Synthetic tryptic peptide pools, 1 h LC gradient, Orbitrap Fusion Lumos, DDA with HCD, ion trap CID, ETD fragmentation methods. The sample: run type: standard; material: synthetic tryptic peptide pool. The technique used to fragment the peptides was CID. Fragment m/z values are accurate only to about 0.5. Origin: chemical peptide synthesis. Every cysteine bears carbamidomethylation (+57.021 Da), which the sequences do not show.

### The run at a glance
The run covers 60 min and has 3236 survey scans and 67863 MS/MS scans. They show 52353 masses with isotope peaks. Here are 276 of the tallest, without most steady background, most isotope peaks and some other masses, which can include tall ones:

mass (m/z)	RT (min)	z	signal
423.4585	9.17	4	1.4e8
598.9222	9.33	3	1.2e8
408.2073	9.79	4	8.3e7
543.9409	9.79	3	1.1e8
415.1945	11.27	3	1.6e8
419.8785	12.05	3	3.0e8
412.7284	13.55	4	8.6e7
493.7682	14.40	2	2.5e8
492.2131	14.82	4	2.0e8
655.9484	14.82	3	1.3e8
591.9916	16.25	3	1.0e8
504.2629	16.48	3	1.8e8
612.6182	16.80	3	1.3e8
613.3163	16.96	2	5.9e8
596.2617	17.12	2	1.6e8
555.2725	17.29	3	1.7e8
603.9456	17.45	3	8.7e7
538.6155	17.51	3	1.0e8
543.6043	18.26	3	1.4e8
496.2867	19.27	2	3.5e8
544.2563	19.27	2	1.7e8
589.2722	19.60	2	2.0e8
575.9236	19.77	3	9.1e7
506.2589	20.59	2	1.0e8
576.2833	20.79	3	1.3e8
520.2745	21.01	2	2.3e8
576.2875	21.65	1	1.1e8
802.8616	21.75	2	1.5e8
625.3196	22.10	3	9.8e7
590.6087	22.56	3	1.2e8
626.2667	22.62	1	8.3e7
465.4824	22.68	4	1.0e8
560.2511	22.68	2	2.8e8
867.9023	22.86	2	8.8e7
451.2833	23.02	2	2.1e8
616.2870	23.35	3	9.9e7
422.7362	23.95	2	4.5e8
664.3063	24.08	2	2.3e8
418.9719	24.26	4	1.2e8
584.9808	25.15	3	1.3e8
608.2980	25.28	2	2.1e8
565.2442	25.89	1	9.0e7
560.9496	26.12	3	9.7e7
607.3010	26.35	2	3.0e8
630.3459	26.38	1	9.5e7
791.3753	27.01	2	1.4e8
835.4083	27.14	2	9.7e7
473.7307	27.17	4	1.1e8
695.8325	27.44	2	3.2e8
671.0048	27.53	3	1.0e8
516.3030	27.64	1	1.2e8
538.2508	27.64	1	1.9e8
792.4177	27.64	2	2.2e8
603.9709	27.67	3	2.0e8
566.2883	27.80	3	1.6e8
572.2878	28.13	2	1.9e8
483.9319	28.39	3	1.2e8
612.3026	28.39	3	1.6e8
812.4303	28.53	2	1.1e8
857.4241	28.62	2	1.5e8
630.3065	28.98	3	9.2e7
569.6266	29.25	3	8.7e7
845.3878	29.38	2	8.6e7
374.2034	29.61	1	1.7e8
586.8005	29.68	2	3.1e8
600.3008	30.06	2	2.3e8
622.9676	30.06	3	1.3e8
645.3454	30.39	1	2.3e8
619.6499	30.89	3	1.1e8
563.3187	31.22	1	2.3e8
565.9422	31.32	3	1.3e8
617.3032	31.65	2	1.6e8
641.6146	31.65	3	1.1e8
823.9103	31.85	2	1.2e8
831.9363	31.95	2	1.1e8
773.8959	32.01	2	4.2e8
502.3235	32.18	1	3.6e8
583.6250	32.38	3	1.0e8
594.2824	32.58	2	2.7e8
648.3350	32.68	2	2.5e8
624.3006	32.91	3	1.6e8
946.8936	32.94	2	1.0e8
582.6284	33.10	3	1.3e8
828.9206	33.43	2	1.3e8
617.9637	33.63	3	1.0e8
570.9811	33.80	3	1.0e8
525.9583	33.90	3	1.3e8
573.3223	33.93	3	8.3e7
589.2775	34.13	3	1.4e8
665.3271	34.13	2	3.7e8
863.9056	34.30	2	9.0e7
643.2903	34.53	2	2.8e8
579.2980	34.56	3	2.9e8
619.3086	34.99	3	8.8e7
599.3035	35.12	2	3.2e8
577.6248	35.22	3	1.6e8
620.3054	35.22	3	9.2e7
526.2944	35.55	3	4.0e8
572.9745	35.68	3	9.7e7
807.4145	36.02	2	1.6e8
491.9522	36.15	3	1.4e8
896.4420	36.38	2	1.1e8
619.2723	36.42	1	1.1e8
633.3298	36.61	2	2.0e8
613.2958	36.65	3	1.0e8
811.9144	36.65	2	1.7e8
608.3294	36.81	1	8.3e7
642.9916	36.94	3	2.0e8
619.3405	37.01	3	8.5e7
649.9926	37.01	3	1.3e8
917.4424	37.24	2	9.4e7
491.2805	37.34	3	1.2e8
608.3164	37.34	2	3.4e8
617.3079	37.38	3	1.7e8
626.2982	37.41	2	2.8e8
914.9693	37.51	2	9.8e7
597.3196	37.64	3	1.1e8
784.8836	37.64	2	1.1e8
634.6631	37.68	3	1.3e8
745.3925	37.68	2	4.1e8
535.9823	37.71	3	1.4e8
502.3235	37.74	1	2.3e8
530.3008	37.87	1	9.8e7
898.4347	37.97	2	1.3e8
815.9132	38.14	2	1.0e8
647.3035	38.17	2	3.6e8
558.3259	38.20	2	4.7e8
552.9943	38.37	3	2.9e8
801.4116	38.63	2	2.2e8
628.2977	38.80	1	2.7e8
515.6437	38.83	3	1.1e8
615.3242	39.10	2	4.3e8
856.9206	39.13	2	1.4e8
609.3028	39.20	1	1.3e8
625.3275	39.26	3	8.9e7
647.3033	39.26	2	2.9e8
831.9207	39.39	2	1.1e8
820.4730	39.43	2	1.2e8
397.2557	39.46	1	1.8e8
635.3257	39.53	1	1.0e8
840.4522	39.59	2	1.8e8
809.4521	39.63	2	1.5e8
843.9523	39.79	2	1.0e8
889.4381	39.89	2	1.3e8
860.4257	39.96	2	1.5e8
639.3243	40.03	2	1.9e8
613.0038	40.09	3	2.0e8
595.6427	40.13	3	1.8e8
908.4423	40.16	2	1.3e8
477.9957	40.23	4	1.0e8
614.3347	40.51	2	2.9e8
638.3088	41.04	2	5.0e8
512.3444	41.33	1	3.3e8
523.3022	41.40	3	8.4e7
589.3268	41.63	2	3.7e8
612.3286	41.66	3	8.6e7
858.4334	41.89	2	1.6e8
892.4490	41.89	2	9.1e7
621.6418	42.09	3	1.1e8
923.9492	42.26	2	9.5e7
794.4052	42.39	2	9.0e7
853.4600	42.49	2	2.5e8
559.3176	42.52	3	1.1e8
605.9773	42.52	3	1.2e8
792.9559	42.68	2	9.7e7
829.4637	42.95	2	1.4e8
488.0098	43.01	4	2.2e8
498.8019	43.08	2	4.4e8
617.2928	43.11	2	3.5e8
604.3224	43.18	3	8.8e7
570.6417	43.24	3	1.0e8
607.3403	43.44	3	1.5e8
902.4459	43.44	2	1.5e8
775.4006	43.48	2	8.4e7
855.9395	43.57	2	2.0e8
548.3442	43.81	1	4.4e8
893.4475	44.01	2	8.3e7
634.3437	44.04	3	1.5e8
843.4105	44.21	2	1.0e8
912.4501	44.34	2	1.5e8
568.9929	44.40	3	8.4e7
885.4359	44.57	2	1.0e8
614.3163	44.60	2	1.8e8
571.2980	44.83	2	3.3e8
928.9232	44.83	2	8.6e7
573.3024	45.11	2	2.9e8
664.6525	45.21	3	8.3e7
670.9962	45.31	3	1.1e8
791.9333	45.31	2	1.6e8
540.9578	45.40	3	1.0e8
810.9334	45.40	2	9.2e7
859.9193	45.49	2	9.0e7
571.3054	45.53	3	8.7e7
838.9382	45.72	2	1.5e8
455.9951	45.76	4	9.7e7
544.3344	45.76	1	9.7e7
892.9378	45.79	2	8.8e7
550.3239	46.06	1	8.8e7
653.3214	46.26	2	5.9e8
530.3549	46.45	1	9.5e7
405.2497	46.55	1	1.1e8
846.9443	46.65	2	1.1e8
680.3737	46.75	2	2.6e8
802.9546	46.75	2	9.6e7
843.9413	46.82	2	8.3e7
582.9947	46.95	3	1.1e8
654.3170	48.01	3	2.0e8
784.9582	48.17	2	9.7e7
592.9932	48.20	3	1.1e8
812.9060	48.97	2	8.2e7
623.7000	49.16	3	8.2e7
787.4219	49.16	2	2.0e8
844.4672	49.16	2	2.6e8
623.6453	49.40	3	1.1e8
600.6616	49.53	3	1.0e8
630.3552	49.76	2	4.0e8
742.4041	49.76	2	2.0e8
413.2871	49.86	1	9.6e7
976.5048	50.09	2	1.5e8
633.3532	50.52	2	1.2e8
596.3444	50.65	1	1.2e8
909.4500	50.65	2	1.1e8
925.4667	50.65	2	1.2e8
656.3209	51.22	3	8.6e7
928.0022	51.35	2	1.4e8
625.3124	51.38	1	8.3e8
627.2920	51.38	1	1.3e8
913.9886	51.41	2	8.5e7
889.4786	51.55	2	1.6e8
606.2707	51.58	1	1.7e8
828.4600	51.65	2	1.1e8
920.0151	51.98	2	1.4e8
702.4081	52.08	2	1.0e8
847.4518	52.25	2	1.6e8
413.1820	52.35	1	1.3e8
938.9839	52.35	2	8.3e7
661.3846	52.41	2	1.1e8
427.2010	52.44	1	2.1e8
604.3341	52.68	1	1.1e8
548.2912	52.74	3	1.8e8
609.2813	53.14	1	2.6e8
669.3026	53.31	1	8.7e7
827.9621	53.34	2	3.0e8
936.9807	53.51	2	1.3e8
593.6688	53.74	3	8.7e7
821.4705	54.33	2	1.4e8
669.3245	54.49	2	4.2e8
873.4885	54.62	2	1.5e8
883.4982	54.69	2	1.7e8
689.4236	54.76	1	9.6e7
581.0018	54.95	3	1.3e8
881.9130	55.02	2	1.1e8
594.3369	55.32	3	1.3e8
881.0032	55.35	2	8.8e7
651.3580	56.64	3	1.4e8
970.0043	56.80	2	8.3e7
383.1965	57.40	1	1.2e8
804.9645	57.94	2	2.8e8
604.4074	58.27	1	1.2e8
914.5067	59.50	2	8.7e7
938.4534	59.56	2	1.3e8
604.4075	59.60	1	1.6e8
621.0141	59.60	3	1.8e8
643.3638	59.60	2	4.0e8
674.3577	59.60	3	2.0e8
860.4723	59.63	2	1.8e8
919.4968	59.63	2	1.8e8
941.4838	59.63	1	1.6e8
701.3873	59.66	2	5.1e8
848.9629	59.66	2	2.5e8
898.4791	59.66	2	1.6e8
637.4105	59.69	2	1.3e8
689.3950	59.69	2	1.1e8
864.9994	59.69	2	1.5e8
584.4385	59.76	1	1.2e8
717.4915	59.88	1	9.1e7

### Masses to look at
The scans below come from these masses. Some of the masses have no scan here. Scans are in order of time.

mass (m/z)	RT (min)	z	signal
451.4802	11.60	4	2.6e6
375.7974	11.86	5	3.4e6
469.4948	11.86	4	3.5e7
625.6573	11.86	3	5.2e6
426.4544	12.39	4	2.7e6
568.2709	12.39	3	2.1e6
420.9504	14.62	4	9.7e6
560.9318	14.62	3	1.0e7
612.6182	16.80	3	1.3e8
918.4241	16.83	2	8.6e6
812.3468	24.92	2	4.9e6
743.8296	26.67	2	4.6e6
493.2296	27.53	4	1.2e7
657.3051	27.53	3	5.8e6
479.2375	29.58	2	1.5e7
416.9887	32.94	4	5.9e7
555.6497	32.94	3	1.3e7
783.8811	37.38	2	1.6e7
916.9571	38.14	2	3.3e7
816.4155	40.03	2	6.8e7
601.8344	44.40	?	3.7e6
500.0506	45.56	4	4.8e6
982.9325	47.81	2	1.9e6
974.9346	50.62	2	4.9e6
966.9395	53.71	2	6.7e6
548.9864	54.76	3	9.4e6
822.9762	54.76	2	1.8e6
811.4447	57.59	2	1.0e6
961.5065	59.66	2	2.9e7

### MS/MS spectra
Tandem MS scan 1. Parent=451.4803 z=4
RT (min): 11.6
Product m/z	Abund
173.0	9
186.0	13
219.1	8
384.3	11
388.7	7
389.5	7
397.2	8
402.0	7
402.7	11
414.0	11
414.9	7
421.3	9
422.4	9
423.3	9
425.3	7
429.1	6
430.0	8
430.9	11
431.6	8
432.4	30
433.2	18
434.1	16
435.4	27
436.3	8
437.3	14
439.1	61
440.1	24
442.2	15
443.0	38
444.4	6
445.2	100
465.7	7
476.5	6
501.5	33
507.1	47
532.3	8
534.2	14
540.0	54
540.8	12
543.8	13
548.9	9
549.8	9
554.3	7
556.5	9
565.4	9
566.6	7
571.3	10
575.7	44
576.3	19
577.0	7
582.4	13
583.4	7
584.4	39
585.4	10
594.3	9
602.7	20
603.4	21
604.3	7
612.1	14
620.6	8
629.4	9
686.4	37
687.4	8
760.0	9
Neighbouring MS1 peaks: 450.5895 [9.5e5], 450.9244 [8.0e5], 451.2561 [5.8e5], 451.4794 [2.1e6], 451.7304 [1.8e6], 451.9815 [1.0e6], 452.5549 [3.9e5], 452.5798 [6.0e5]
Ions assigned:
397.2	y6²⁺
465.7	y7²⁺
501.5	y8²⁺
565.4	y9²⁺
629.4	y10²⁺
686.4	y11²⁺
760.0	y12²⁺
507.1	y12³⁺
540.0	y13³⁺
186.0	b2
432.4	b4
402.0	b7²⁺
437.3	b8²⁺
Peptide candidates:
1. GKVFNQQAHLACHHR: secure, 99%

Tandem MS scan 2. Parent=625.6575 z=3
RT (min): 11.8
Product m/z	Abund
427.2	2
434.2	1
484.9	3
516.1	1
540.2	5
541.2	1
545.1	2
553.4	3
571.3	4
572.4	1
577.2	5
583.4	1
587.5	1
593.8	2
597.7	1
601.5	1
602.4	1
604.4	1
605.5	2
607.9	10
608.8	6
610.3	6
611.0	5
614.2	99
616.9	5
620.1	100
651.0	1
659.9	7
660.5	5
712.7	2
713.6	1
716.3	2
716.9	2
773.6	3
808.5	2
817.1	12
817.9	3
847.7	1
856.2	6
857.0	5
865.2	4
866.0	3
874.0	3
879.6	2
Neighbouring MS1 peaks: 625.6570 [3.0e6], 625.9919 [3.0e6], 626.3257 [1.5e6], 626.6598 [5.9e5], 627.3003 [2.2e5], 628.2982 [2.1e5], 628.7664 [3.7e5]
Ions assigned:
571.3	y5
484.9	y8²⁺
610.3	y10²⁺
659.9	y11²⁺
773.6	y13²⁺
817.1	y14²⁺
874.0	y15²⁺
540.2	b5-NH3
620.1	parent-H2O³⁺
541.2	b5-NH3+i
572.4	y5+i
Peptide candidates:
1. QNSNLVNHQRIHTGEK: secure, 99%

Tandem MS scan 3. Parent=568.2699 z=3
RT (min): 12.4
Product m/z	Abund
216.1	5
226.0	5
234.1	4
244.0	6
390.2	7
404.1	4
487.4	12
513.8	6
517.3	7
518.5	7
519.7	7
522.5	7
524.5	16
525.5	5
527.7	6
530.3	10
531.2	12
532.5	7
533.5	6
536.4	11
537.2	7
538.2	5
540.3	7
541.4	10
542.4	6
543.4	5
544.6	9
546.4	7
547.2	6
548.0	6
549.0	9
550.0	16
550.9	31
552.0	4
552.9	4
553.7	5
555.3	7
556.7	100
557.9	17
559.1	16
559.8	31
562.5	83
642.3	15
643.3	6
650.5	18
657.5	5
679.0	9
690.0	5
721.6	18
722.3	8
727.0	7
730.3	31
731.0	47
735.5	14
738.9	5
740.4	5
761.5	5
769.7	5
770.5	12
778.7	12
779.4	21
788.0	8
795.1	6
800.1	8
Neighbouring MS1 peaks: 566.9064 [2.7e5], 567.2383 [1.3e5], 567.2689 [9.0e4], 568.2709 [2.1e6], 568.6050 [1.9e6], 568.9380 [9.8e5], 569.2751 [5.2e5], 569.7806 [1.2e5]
Ions assigned:
234.1	y2
555.3	y5
642.3	y6
779.4	y7
390.2	y7²⁺
650.5	y12²⁺
730.3	y13²⁺
487.4	y13³⁺
795.1	y14²⁺
244.0	b2
404.1	b3
531.2	b9²⁺
679.0	b12²⁺
735.5	b13²⁺
778.7	b14²⁺
549.0	y10-H2O²⁺
721.6	y13-H2O²⁺
562.5	parent-H2O³⁺
643.3	y6+i
Peptide candidates:
1. NECGKTFSHSAHLSK: secure, 99%

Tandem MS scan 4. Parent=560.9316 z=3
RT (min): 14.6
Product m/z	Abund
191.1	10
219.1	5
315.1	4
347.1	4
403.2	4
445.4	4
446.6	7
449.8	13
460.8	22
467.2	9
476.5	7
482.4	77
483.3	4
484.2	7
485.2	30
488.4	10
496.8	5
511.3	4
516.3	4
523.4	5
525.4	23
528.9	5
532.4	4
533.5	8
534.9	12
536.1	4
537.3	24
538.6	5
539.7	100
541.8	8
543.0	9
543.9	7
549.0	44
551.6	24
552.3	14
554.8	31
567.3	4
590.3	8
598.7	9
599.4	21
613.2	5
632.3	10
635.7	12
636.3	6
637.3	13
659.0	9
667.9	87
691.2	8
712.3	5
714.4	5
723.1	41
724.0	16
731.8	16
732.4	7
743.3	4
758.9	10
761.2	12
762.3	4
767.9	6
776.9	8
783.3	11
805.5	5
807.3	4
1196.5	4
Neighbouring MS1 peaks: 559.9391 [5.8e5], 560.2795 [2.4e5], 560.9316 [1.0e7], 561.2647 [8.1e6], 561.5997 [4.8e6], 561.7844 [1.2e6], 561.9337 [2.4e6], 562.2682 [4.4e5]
Ions assigned:
485.2	y5
632.3	y6
761.2	y7
449.8	y8²⁺
534.9	y10²⁺
599.4	y11²⁺
667.9	y12²⁺
731.8	y13²⁺
488.4	y13³⁺
805.5	y14²⁺
537.3	y14³⁺
219.1	b2
347.1	b3
484.2	b4
613.2	b5
712.3	b6
783.3	b7
460.8	b8²⁺
525.4	b9²⁺
1196.5	b10
598.7	b10²⁺
767.9	b14²⁺
743.3	y7-H2O
659.0	y12-H2O²⁺
516.3	b9-H2O²⁺
758.9	b14-H2O²⁺
191.1	a2
467.2	b4-NH3 or y5-H2O
554.8	parent-H2O³⁺
762.3	y7+i
Peptide candidates:
1. AFQHEVAHEM(+15.99)PPGSK: secure, 99%

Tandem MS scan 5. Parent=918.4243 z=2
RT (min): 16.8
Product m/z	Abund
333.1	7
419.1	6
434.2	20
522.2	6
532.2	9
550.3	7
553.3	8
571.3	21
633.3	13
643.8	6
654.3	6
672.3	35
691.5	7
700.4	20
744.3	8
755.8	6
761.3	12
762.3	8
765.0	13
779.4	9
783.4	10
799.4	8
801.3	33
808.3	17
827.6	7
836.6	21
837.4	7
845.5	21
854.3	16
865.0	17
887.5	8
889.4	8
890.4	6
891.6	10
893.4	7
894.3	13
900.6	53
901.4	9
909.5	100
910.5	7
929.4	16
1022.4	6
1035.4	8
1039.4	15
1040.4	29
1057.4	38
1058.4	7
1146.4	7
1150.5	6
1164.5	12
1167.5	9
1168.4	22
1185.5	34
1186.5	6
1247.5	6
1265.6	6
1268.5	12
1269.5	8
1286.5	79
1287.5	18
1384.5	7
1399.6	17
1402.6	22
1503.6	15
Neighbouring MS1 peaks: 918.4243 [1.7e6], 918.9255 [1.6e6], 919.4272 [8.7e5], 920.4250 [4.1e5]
Ions assigned:
333.1	y3
434.2	y4
571.3	y5
672.3	y6
801.3	y7
929.4	y8
1057.4	y9
1185.5	y10
1286.5	y11
643.8	y11²⁺
1399.6	y12
700.4	y12²⁺
765.0	y13²⁺
808.3	y14²⁺
550.3	b5
779.4	b7
1035.4	b9
1164.5	b10
1265.6	b11
1402.6	b12
1503.6	b13
845.5	b15²⁺
553.3	y5-H2O
654.3	y6-H2O
783.4	y7-H2O
1039.4	y9-H2O
1040.4	y9-NH3
1167.5	y10-H2O
1168.4	y10-NH3
1268.5	y11-H2O
755.8	y13-H2O²⁺
799.4	y14-H2O²⁺
419.1	b4-H2O
532.2	b5-H2O
633.3	b6-H2O
761.3	b7-H2O
889.4	b8-H2O
1146.4	b10-H2O
1247.5	b11-H2O
1384.5	b12-H2O
522.2	a5
909.5	parent-H2O²⁺
1058.4	y9+i
1186.5	y10+i
1287.5	y11+i
Peptide candidates:
1. YGSELTQQQETHTGEK: secure, 99%

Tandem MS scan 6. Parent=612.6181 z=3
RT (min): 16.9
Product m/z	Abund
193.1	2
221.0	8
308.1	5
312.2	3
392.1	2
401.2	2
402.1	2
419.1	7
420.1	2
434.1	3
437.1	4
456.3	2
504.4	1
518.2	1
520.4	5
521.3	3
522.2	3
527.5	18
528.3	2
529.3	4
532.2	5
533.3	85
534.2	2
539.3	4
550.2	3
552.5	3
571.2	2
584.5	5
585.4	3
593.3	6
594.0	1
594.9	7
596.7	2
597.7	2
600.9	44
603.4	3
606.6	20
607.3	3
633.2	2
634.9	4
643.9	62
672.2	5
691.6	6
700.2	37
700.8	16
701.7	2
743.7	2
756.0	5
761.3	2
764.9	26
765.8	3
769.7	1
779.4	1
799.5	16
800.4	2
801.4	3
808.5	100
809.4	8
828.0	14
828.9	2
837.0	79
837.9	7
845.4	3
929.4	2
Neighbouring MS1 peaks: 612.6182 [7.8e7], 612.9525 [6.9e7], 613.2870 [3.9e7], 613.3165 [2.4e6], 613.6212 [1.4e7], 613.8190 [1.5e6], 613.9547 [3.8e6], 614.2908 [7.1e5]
Same neutral mass as scan 5, in a different charge state and at about the same time. Recurring here: scan 5's y4, y6, y7, y8, y11²⁺, y12²⁺, y13²⁺ and y14²⁺.
Ions assigned:
434.1	y4
672.2	y6
801.4	y7
929.4	y8
529.3	y9²⁺
593.3	y10²⁺
643.9	y11²⁺
700.2	y12²⁺
764.9	y13²⁺
808.5	y14²⁺
837.0	y15²⁺
221.0	b2
308.1	b3
437.1	b4
550.2	b5
845.4	b15²⁺
799.5	y14-H2O²⁺
828.0	y15-H2O²⁺
419.1	b4-H2O
532.2	b5-H2O
606.6	parent-H2O³⁺
420.1	b4-H2O+i
Peptide candidates:
1. YGSELTQQQETHTGEK: secure, 99%

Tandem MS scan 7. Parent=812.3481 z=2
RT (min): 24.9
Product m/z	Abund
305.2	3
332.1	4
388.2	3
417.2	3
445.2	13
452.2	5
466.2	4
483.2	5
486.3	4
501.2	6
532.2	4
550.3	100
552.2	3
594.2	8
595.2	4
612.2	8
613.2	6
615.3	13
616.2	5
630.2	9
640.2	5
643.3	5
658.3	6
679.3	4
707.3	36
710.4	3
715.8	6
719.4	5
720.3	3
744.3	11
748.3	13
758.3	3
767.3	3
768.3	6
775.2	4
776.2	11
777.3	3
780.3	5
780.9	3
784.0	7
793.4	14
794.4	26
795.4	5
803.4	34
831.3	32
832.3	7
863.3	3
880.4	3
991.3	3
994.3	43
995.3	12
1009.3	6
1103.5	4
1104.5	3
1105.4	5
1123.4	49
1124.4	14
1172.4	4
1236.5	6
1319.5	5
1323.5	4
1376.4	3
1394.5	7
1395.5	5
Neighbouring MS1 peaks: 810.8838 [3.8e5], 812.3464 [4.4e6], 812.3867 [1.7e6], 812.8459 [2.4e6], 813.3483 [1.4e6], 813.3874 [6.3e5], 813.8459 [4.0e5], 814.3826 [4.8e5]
Ions assigned:
305.2	y3
452.2	y4
615.3	y5
744.3	y6
831.3	y7
994.3	y8
1123.4	y9
1236.5	y10
1323.5	y11
719.4	y12²⁺
784.0	y13²⁺
388.2	b4
501.2	b5
630.2	b6
793.4	b7
880.4	b8
1009.3	b9
1172.4	b10
1319.5	b11
1105.4	y9-H2O
483.2	b5-H2O
612.2	b6-H2O
776.2	b7-NH3
863.3	b8-NH3
991.3	b9-H2O
803.4	parent-H2O²⁺
616.2	y5+i
777.3	b7-NH3+i
832.3	y7+i
995.3	y8+i
1124.4	y9+i
Peptide candidates:
1. GENSLEYSEYM(+15.99)TGK: secure, 99%

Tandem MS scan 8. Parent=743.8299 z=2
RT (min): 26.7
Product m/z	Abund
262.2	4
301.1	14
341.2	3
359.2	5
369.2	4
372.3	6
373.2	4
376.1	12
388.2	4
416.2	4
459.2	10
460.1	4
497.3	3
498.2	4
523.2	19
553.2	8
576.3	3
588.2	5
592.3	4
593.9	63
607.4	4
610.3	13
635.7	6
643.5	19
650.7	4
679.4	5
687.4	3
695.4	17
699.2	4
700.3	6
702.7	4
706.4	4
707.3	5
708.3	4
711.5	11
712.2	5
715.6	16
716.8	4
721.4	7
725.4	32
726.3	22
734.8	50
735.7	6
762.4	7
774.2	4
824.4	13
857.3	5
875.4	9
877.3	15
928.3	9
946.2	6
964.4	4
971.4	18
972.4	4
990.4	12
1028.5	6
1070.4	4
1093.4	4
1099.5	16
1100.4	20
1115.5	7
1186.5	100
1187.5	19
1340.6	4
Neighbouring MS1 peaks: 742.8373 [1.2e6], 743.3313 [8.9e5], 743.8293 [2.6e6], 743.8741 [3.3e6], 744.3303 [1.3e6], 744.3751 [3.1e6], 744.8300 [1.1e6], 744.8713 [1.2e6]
Ions assigned:
262.2	y2
376.1	y3
523.2	y4
695.4	y6
824.4	y7
971.4	y8
1100.4	y9
607.4	y10²⁺
964.4	b9
576.3	y5-H2O
1340.6	y12-NH3
369.2	b4-H2O
498.2	b5-H2O
774.2	b7-H2O
875.4	b8-H2O
946.2	b9-H2O
1093.4	b10-H2O
734.8	parent-H2O²⁺
972.4	y8+i
Peptide candidates:
1. EGSLEM(+15.99)ETAFNSR: secure, 99%

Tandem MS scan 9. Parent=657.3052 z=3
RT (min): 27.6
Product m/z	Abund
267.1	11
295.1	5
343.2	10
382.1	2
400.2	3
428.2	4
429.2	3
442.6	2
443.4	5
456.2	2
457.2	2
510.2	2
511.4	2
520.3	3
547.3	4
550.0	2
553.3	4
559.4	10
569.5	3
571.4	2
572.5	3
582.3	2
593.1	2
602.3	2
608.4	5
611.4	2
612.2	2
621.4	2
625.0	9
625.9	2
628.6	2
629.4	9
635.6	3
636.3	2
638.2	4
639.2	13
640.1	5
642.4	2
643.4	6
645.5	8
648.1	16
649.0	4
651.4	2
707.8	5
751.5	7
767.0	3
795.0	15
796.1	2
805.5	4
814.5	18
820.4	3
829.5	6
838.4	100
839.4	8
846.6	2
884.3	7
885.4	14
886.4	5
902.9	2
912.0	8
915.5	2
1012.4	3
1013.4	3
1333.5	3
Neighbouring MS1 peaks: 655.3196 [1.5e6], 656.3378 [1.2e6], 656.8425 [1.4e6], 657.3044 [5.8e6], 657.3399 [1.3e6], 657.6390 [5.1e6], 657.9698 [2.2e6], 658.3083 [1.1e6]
Ions assigned:
343.2	y3
520.3	y8²⁺
643.4	y10²⁺
707.8	y11²⁺
751.5	y12²⁺
795.0	y13²⁺
838.4	y14²⁺
559.4	y14³⁺
912.0	y15²⁺
295.1	b2
382.1	b3
267.1	a2
814.5	b13²⁺ or b7-H2O
Peptide candidates:
1. FFSSSEFVQHRCDPAR: secure, 99%

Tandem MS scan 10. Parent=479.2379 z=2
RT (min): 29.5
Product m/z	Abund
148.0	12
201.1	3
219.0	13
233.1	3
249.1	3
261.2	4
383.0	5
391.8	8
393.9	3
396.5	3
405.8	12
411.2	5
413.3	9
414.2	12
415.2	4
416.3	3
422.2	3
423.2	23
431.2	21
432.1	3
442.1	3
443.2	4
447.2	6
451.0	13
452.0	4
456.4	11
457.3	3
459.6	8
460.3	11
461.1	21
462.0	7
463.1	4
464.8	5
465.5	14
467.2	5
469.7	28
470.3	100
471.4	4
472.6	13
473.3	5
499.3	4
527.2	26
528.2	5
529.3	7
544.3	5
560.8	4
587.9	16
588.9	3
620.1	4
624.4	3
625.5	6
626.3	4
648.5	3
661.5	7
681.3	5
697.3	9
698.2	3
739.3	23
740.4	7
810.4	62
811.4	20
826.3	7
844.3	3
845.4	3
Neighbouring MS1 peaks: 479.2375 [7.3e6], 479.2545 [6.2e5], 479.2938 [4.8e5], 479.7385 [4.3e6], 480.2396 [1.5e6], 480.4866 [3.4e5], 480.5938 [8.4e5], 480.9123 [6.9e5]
Ions assigned:
148.0	y1
219.0	y2
431.2	y4
544.3	y5
681.3	y6
844.3	y7
423.2	y7²⁺
414.2	b3
527.2	b4
624.4	b5
739.3	b6
810.4	b7
405.8	b7²⁺
201.1	y2-H2O
826.3	y7-H2O
249.1	a2
499.3	a4
470.3	parent-H2O²⁺
415.2	b3+i
432.1	y4+i
528.2	b4+i
740.4	b6+i
811.4	b7+i
Peptide candidates:
1. IYHLPDAE: secure, 99%

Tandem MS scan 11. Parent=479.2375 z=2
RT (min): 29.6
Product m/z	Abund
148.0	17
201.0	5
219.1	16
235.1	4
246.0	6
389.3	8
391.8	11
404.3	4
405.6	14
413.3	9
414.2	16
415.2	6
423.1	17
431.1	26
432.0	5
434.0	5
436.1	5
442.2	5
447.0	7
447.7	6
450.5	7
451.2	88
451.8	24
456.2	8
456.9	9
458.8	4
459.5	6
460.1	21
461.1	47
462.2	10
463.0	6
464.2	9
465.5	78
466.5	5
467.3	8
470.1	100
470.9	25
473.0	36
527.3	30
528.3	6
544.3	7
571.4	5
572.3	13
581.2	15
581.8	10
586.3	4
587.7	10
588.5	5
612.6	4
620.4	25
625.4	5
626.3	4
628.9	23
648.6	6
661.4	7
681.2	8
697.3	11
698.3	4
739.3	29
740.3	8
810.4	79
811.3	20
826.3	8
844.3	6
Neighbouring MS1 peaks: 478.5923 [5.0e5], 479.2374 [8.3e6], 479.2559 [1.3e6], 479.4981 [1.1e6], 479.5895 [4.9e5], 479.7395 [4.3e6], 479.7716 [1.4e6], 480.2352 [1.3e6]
Same precursor as scan 10 and at about the same time. Shared peaks include scan 10's b7, b7²⁺, y1, y2, y4, y5, y6 and y7.
Ions assigned:
148.0	y1
219.1	y2
431.1	y4
544.3	y5
681.2	y6
844.3	y7
414.2	b3
527.3	b4
739.3	b6
810.4	b7
405.6	b7²⁺
201.0	y2-H2O
826.3	y7-H2O
470.1	parent-H2O²⁺
415.2	b3+i
432.0	y4+i
528.3	b4+i
740.3	b6+i
811.3	b7+i
Peptide candidates:
1. IYHLPDAE: secure, 99%

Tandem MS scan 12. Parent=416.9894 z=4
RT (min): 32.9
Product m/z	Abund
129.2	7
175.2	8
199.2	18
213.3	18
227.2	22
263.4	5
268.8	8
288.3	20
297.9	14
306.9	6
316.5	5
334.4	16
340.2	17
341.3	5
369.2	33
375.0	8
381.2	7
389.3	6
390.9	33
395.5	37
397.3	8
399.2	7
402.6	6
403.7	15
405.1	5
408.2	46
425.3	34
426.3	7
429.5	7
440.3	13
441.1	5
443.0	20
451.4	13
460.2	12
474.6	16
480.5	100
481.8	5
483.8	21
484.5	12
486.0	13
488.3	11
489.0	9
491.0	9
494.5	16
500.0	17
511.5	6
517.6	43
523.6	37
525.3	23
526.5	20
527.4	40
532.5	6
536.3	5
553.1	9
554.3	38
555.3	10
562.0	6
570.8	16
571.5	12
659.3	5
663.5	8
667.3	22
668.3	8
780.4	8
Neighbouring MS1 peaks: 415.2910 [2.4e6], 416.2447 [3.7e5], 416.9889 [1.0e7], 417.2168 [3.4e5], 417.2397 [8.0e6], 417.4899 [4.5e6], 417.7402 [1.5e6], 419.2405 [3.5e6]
Ions assigned:
175.2	y1
288.3	y2
425.3	y3
213.3	y3²⁺
554.3	y4
667.3	y5
334.4	y5²⁺
780.4	y6
390.9	y6²⁺
440.3	y7²⁺
483.8	y8²⁺
527.4	y9²⁺
570.8	y10²⁺
663.5	y12²⁺
480.5	y13³⁺
523.6	y14³⁺
227.2	b2
340.2	b3
397.3	b4
525.3	b5
263.4	b5²⁺
500.0	b10²⁺
460.2	b13³⁺
536.3	y4-H2O
491.0	b10-H2O²⁺
199.2	a2 or b4²⁺
426.3	y3+i
555.3	y4+i
668.3	y5+i
Peptide candidates:
1. PELGKSSSVLLEHLR: secure, 99%

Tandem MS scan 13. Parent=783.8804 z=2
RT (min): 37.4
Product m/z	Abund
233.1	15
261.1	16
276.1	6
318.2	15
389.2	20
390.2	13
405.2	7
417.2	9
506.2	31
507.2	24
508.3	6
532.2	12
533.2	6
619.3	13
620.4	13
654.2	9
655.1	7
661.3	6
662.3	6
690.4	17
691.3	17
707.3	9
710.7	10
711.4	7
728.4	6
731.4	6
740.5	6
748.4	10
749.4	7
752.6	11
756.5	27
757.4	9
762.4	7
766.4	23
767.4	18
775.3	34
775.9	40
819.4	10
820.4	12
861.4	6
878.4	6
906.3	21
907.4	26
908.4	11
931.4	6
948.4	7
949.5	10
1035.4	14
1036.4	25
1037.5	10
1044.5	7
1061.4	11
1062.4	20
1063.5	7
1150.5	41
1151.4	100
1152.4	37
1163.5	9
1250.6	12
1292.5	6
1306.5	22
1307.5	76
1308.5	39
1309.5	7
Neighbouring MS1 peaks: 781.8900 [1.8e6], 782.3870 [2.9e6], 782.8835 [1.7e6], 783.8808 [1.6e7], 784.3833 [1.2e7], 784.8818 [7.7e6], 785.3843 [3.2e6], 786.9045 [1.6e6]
Ions assigned:
276.1	y2
405.2	y3
506.2	y4
619.3	y5
690.4	y6
819.4	y7
906.3	y8
1035.4	y9
1150.5	y10
1306.5	y12
654.2	y12²⁺
261.1	b2
318.2	b3
417.2	b4
532.2	b5
661.3	b6
748.4	b7
948.4	b9
1061.4	b10
931.4	b9-NH3
1044.5	b10-NH3
233.1	a2
389.2	a4
775.3	parent-H2O²⁺
Peptide candidates:
1. FLGVDESEALTEEK: secure, 99%

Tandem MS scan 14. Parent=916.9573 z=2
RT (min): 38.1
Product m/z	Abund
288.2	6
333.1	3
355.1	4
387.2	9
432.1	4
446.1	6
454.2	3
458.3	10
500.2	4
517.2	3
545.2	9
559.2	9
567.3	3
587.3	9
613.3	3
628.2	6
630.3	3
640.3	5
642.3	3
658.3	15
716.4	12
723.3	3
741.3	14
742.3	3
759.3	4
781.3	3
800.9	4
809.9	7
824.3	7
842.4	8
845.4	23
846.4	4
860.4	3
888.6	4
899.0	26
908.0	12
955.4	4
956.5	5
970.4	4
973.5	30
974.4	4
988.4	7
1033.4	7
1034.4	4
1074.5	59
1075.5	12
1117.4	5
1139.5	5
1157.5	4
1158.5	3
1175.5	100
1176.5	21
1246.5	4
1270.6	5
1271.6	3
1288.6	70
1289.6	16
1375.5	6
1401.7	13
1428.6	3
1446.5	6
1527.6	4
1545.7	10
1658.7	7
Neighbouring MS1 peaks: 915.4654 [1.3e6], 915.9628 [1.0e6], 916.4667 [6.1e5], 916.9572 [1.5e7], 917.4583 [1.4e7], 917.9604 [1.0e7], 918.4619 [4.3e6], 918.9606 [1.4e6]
Ions assigned:
288.2	y2
387.2	y3
458.3	y4
587.3	y5
716.4	y6
845.4	y7
973.5	y8
1074.5	y9
1175.5	y10
1288.6	y11
1401.7	y12
781.3	y13²⁺
809.9	y14²⁺
432.1	b4
545.2	b5
658.3	b6
759.3	b7
860.4	b8
988.4	b9
1117.4	b10
1246.5	b11
1375.5	b12
1446.5	b13
1545.7	b14
1658.7	b15
955.4	y8-H2O
956.5	y8-NH3
1157.5	y10-H2O
1270.6	y11-H2O
640.3	b6-H2O
741.3	b7-H2O
842.4	b8-H2O
970.4	b9-H2O
1428.6	b13-H2O
1527.6	b14-H2O
517.2	a5
630.3	a6
908.0	parent-H2O²⁺
846.4	y7+i
974.4	y8+i
1075.5	y9+i
1176.5	y10+i
1289.6	y11+i
Peptide candidates:
1. VDGCILTTQEEEAVIR: secure, 99%

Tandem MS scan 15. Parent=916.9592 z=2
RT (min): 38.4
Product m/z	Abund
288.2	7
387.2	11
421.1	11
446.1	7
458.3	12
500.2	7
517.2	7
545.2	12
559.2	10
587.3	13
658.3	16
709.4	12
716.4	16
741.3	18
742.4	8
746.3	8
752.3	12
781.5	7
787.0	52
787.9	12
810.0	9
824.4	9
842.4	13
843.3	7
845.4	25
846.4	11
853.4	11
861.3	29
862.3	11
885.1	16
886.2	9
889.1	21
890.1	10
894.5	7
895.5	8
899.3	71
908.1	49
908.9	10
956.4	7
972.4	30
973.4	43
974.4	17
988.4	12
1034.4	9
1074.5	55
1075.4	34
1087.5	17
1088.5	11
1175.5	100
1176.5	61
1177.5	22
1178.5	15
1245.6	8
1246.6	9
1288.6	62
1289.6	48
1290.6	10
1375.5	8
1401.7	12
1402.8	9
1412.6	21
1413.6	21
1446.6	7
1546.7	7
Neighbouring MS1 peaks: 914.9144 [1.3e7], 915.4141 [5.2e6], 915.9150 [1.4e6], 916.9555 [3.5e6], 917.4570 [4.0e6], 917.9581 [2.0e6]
The same precursor as scan 14 and at about the same time. The peaks in common include that scan's y7, y8, y9, y10, y11, y12, y13²⁺ and y14²⁺.
Ions assigned:
288.2	y2
387.2	y3
458.3	y4
587.3	y5
716.4	y6
845.4	y7
973.4	y8
1074.5	y9
1175.5	y10
1288.6	y11
1401.7	y12
781.5	y13²⁺
810.0	y14²⁺
545.2	b5
658.3	b6
988.4	b9
1246.6	b11
1375.5	b12
1446.6	b13
956.4	y8-NH3
741.3	b7-H2O
842.4	b8-H2O
517.2	a5
908.1	parent-H2O²⁺
742.4	b7-H2O+i
846.4	y7+i
974.4	y8+i
1075.4	y9+i
1176.5	y10+i
1289.6	y11+i
1402.8	y12+i
Peptide candidates:
1. VDGCILTTQEEEAVIR: secure, 99%

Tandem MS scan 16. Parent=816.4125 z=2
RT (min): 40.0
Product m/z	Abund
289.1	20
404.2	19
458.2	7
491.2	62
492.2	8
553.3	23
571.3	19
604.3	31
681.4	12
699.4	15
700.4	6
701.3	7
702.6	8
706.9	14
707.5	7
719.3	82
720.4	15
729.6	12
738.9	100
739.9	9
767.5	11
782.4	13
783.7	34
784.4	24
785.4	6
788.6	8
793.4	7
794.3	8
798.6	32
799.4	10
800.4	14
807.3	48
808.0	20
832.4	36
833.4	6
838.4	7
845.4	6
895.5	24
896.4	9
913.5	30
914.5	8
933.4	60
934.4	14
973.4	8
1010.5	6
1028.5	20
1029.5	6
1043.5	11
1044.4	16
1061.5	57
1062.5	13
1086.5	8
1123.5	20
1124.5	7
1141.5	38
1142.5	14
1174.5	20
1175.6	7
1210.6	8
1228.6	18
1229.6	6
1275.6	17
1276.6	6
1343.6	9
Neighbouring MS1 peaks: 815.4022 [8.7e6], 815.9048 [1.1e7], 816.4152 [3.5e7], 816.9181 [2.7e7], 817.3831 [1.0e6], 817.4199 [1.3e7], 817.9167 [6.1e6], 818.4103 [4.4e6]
Ions assigned:
289.1	y2
404.2	y3
491.2	y4
604.3	y5
719.3	y6
832.4	y7
933.4	y8
1061.5	y9
1174.5	y10
1275.6	y11
458.2	b5
571.3	b6
699.4	b7
800.4	b8
913.5	b9
1028.5	b10
1141.5	b11
1228.6	b12
1343.6	b13
701.3	y6-H2O
1043.5	y9-H2O
1044.4	y9-NH3
553.3	b6-H2O
681.4	b7-H2O
782.4	b8-H2O
895.5	b9-H2O
1010.5	b10-H2O
1123.5	b11-H2O
1210.6	b12-H2O
807.3	parent-H2O²⁺
492.2	y4+i
700.4	b7+i
720.4	y6+i
833.4	y7+i
914.5	b9+i
934.4	y8+i
1029.5	b10+i
1062.5	y9+i
1142.5	b11+i
1175.6	y10+i
1229.6	b12+i
1276.6	y11+i
Peptide candidates:
1. GVAETLQTLDLSDNR: secure, 99%

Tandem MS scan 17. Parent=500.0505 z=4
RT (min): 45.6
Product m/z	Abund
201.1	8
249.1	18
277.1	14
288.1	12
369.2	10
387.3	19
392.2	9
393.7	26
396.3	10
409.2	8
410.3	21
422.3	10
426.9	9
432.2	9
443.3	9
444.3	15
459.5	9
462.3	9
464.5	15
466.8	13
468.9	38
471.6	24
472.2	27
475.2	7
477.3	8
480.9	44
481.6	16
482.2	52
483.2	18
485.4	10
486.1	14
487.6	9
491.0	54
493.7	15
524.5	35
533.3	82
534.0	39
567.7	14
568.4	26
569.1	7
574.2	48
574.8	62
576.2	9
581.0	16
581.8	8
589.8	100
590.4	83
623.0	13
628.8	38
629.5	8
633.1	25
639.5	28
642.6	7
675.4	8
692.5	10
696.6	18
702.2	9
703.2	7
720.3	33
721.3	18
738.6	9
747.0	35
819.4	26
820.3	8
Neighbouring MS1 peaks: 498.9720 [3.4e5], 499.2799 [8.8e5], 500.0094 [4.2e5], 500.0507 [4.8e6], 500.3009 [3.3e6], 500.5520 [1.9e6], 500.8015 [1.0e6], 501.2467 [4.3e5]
Ions assigned:
629.5	y5
468.9	y8²⁺
533.3	y9²⁺
589.8	y10²⁺
639.5	y11²⁺
696.6	y12²⁺
747.0	y13²⁺
628.8	y16³⁺
277.1	b2
392.2	b3
720.3	b6
819.4	b7
466.8	b8²⁺
702.2	b6-H2O
249.1	a2
477.3	a4
721.3	b6+i
820.3	b7+i
Peptide candidates:
1. IYDITNVLEGIHLIKKK: secure, 99%

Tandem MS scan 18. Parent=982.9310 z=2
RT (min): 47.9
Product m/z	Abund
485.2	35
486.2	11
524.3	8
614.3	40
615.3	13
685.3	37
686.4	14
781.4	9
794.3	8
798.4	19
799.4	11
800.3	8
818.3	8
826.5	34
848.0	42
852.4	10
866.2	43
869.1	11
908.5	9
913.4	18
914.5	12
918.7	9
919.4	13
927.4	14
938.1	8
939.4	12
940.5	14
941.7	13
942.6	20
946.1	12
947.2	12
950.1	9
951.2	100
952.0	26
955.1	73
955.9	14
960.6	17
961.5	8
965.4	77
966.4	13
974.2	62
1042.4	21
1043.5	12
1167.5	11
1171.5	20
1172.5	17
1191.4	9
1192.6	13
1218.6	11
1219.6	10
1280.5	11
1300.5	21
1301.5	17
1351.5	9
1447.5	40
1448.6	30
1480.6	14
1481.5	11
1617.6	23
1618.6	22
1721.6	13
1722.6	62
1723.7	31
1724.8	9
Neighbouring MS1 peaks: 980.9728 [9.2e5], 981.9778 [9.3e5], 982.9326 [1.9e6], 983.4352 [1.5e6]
Ions assigned:
485.2	y3
614.3	y4
685.3	y5
798.4	y6
913.4	y7
1042.4	y8
1171.5	y9
1300.5	y10
1447.5	y11
1617.6	y13
866.2	y14²⁺
794.3	b7
1167.5	b10
1280.5	b11
1351.5	b12
1480.6	b13
781.4	y6-NH3
974.2	parent-H2O²⁺
486.2	y3+i
615.3	y4+i
686.4	y5+i
799.4	y6+i
914.5	y7+i
1043.5	y8+i
1172.5	y9+i
1301.5	y10+i
1448.6	y11+i
1481.5	b13+i
1618.6	y13+i
Peptide candidates:
1. M(+15.99)SLGIM(+15.99)EEEDLAEYFR: secure, 99%

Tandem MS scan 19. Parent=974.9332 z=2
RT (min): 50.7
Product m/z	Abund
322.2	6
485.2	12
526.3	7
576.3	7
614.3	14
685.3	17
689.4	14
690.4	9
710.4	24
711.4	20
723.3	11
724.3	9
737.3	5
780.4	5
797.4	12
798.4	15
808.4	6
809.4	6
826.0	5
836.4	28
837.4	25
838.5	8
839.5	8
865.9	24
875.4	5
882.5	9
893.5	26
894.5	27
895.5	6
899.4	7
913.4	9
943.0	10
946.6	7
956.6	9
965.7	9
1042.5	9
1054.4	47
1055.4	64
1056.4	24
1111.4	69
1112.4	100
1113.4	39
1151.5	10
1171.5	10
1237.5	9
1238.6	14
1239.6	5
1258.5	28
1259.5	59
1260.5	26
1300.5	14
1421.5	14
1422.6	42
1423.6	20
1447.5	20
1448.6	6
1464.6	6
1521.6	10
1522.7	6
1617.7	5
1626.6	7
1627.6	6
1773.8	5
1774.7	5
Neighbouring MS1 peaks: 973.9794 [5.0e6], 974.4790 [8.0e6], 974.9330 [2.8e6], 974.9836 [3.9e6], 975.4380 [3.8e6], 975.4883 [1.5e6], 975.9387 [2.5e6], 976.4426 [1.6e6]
Against scan 18, the neutral mass is about 16.00 Da lighter. Recurring here: that scan's y6, y7, y8, y9, y10, y11, y13 and y14²⁺. Shifted by that mass: scan 18's b10 to 1151.5, b13 to 1464.6.
Ions assigned:
322.2	y2
485.2	y3
614.3	y4
685.3	y5
798.4	y6
913.4	y7
1042.5	y8
1171.5	y9
1300.5	y10
1447.5	y11
1617.7	y13
809.4	y13²⁺
865.9	y14²⁺
1151.5	b10
1464.6	b13
1774.7	b15
780.4	y6-H2O
965.7	parent-H2O²⁺
1448.6	y11+i
Peptide candidates:
1. MSLGIM(+15.99)EEEDLAEYFR: probable, 90%

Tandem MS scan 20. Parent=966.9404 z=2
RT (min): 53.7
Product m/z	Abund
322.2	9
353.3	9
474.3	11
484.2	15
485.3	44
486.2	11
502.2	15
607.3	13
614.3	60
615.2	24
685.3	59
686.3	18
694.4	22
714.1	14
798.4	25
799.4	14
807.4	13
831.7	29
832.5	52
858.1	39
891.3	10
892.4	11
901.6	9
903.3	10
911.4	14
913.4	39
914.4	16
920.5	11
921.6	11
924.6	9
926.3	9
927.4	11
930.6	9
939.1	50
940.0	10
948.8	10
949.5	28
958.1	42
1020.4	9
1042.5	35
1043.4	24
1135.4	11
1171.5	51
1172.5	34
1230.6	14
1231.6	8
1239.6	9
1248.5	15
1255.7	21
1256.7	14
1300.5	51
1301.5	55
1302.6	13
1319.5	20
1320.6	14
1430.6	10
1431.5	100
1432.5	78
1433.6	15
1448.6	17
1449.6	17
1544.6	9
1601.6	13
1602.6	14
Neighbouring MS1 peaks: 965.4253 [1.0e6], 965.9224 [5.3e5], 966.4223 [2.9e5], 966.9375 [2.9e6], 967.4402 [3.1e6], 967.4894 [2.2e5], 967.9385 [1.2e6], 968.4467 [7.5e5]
Against scan 19, the neutral mass is about 15.99 Da lighter. Shared peaks include that scan's y3, y4, y5, y6, y7, y8, y9 and y10. Moved by the same mass, divided by the ion's charge: scan 19's b10 to 1135.4, b13 to 1448.6, y11 to 1431.5, y13 to 1601.6, y14²⁺ to 858.1.
Ions assigned:
322.2	y2
485.3	y3
614.3	y4
685.3	y5
798.4	y6
913.4	y7
1042.5	y8
1171.5	y9
1300.5	y10
1431.5	y11
1544.6	y12
1601.6	y13
858.1	y14²⁺
901.6	y15²⁺
502.2	b5
891.3	b8
1020.4	b9
1135.4	b10
1248.5	b11
1319.5	b12
1448.6	b13
484.2	b5-H2O
1230.6	b11-H2O
1301.5	b12-H2O
1430.6	b13-H2O
474.3	a5
958.1	parent-H2O²⁺
486.2	y3+i
686.3	y5+i
799.4	y6+i
914.4	y7+i
1043.4	y8+i
1172.5	y9+i
1231.6	b11-H2O+i
1302.6	b12-H2O+i
1320.6	b12+i
1432.5	y11+i
1449.6	b13+i
1602.6	y13+i
Peptide candidates:
1. MSLGIMEEEDLAEYFR: secure, 99%

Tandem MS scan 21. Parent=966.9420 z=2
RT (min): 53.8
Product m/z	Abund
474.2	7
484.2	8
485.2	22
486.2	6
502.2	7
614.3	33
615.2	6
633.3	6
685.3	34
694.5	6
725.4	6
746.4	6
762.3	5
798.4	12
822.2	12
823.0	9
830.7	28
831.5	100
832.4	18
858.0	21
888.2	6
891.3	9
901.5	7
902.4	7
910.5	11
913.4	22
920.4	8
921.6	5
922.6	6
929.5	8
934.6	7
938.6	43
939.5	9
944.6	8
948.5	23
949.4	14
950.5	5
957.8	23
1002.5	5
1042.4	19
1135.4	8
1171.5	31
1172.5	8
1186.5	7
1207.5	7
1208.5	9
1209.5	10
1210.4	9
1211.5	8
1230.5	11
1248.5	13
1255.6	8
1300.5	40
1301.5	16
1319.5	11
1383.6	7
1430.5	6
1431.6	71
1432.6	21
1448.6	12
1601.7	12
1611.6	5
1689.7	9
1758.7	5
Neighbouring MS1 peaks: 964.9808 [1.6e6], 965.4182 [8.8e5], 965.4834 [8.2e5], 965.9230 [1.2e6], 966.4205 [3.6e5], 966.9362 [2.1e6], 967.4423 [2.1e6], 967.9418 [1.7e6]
Same precursor as scan 20 and at about the same time. Shared peaks include that scan's y7, y8, y9, y10, y11, y13, y14²⁺ and y15²⁺.
Ions assigned:
485.2	y3
614.3	y4
685.3	y5
798.4	y6
913.4	y7
1042.4	y8
1171.5	y9
1300.5	y10
1431.6	y11
1601.7	y13
858.0	y14²⁺
901.5	y15²⁺
502.2	b5
633.3	b6
762.3	b7
891.3	b8
1135.4	b10
1248.5	b11
1319.5	b12
1448.6	b13
1611.6	b14
1758.7	b15
484.2	b5-H2O
1002.5	b9-H2O
1230.5	b11-H2O
1430.5	b13-H2O
474.2	a5
957.8	parent-H2O²⁺
486.2	y3+i
1172.5	y9+i
1432.6	y11+i
Peptide candidates:
1. MSLGIMEEEDLAEYFR: secure, 99%

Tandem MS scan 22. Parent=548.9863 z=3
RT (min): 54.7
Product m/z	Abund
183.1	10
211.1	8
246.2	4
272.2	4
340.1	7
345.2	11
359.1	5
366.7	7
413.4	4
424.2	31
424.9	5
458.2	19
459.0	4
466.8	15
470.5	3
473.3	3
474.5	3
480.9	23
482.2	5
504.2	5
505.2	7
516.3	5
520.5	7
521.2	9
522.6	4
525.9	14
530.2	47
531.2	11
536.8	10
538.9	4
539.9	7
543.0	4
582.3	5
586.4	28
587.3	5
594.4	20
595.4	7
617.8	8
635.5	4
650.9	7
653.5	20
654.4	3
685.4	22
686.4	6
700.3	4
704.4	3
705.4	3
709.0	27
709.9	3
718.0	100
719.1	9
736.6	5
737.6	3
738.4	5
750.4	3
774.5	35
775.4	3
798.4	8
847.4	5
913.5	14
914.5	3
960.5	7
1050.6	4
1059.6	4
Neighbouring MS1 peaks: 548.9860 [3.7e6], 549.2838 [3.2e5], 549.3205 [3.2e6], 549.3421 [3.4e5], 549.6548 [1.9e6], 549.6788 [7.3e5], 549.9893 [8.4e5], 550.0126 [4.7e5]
Ions assigned:
246.2	y2
345.2	y3
458.2	y4
586.4	y5
685.4	y6
798.4	y7
913.5	y8
1050.6	y9
525.9	y9²⁺
582.3	y10²⁺
617.8	y11²⁺
653.5	y12²⁺
718.0	y13²⁺
774.5	y14²⁺
211.1	b2
340.1	b3
482.2	b5
366.7	b7²⁺
847.4	b8
424.2	b8²⁺
960.5	b9
480.9	b9²⁺
1059.6	b10
530.2	b10²⁺
594.4	b11²⁺
650.9	b12²⁺
700.3	b13²⁺
709.0	y13-H2O²⁺
521.2	b10-H2O²⁺
183.1	a2
587.3	y5+i
686.4	y6+i
914.5	y8+i
Peptide candidates:
1. PLEAAIHDIVQLVAR: secure, 99%

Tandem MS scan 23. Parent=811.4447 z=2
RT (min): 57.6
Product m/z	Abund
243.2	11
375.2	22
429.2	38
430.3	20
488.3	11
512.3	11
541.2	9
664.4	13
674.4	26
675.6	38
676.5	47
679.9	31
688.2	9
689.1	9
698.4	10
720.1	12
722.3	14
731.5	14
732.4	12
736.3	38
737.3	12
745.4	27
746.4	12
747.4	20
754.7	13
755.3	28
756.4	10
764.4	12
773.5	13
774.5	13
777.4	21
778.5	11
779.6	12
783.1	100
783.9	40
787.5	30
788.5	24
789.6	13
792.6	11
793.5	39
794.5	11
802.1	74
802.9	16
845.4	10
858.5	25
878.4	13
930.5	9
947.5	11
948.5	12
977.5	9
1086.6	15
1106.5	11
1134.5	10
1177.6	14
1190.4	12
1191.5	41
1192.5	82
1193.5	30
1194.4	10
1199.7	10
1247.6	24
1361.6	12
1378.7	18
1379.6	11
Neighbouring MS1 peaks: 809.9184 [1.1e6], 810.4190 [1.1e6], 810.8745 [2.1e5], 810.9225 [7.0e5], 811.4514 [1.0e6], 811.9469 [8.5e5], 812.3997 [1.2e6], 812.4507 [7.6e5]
Ions assigned:
375.2	y3
488.3	y4
674.4	y6
787.5	y7
858.5	y8
1086.6	y10
1199.7	y11
764.4	b7
948.5	b9
1134.5	b11
1247.6	b12
930.5	b9-H2O
1106.5	a11
802.1	parent-H2O²⁺
Peptide candidates:
1. STAYLDIALDALSIR: secure, 99%

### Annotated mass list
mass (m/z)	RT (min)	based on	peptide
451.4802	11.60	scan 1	GKVFNQQAHLACHHR
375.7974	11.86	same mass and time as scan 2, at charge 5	QNSNLVNHQRIHTGEK
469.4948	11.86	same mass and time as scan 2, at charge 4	QNSNLVNHQRIHTGEK
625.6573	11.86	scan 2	QNSNLVNHQRIHTGEK
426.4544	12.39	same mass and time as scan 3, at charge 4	NECGKTFSHSAHLSK
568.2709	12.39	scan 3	NECGKTFSHSAHLSK
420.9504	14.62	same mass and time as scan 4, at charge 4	AFQHEVAHEM(+15.99)PPGSK
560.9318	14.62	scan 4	AFQHEVAHEM(+15.99)PPGSK
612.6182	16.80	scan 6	YGSELTQQQETHTGEK
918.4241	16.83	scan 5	YGSELTQQQETHTGEK
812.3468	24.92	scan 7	GENSLEYSEYM(+15.99)TGK
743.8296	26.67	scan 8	EGSLEM(+15.99)ETAFNSR
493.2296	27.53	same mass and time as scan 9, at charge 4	FFSSSEFVQHRCDPAR
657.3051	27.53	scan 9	FFSSSEFVQHRCDPAR
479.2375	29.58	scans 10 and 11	IYHLPDAE
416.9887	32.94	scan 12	PELGKSSSVLLEHLR
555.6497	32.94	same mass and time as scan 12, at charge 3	PELGKSSSVLLEHLR
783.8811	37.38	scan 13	FLGVDESEALTEEK
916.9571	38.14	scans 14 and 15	VDGCILTTQEEEAVIR
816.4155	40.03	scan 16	GVAETLQTLDLSDNR
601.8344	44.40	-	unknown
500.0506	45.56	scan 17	IYDITNVLEGIHLIKKK
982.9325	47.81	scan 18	M(+15.99)SLGIM(+15.99)EEEDLAEYFR
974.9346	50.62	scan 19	MSLGIM(+15.99)EEEDLAEYFR
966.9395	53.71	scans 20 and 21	MSLGIMEEEDLAEYFR
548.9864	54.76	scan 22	PLEAAIHDIVQLVAR
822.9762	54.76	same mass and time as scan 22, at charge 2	PLEAAIHDIVQLVAR
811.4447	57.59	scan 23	STAYLDIALDALSIR
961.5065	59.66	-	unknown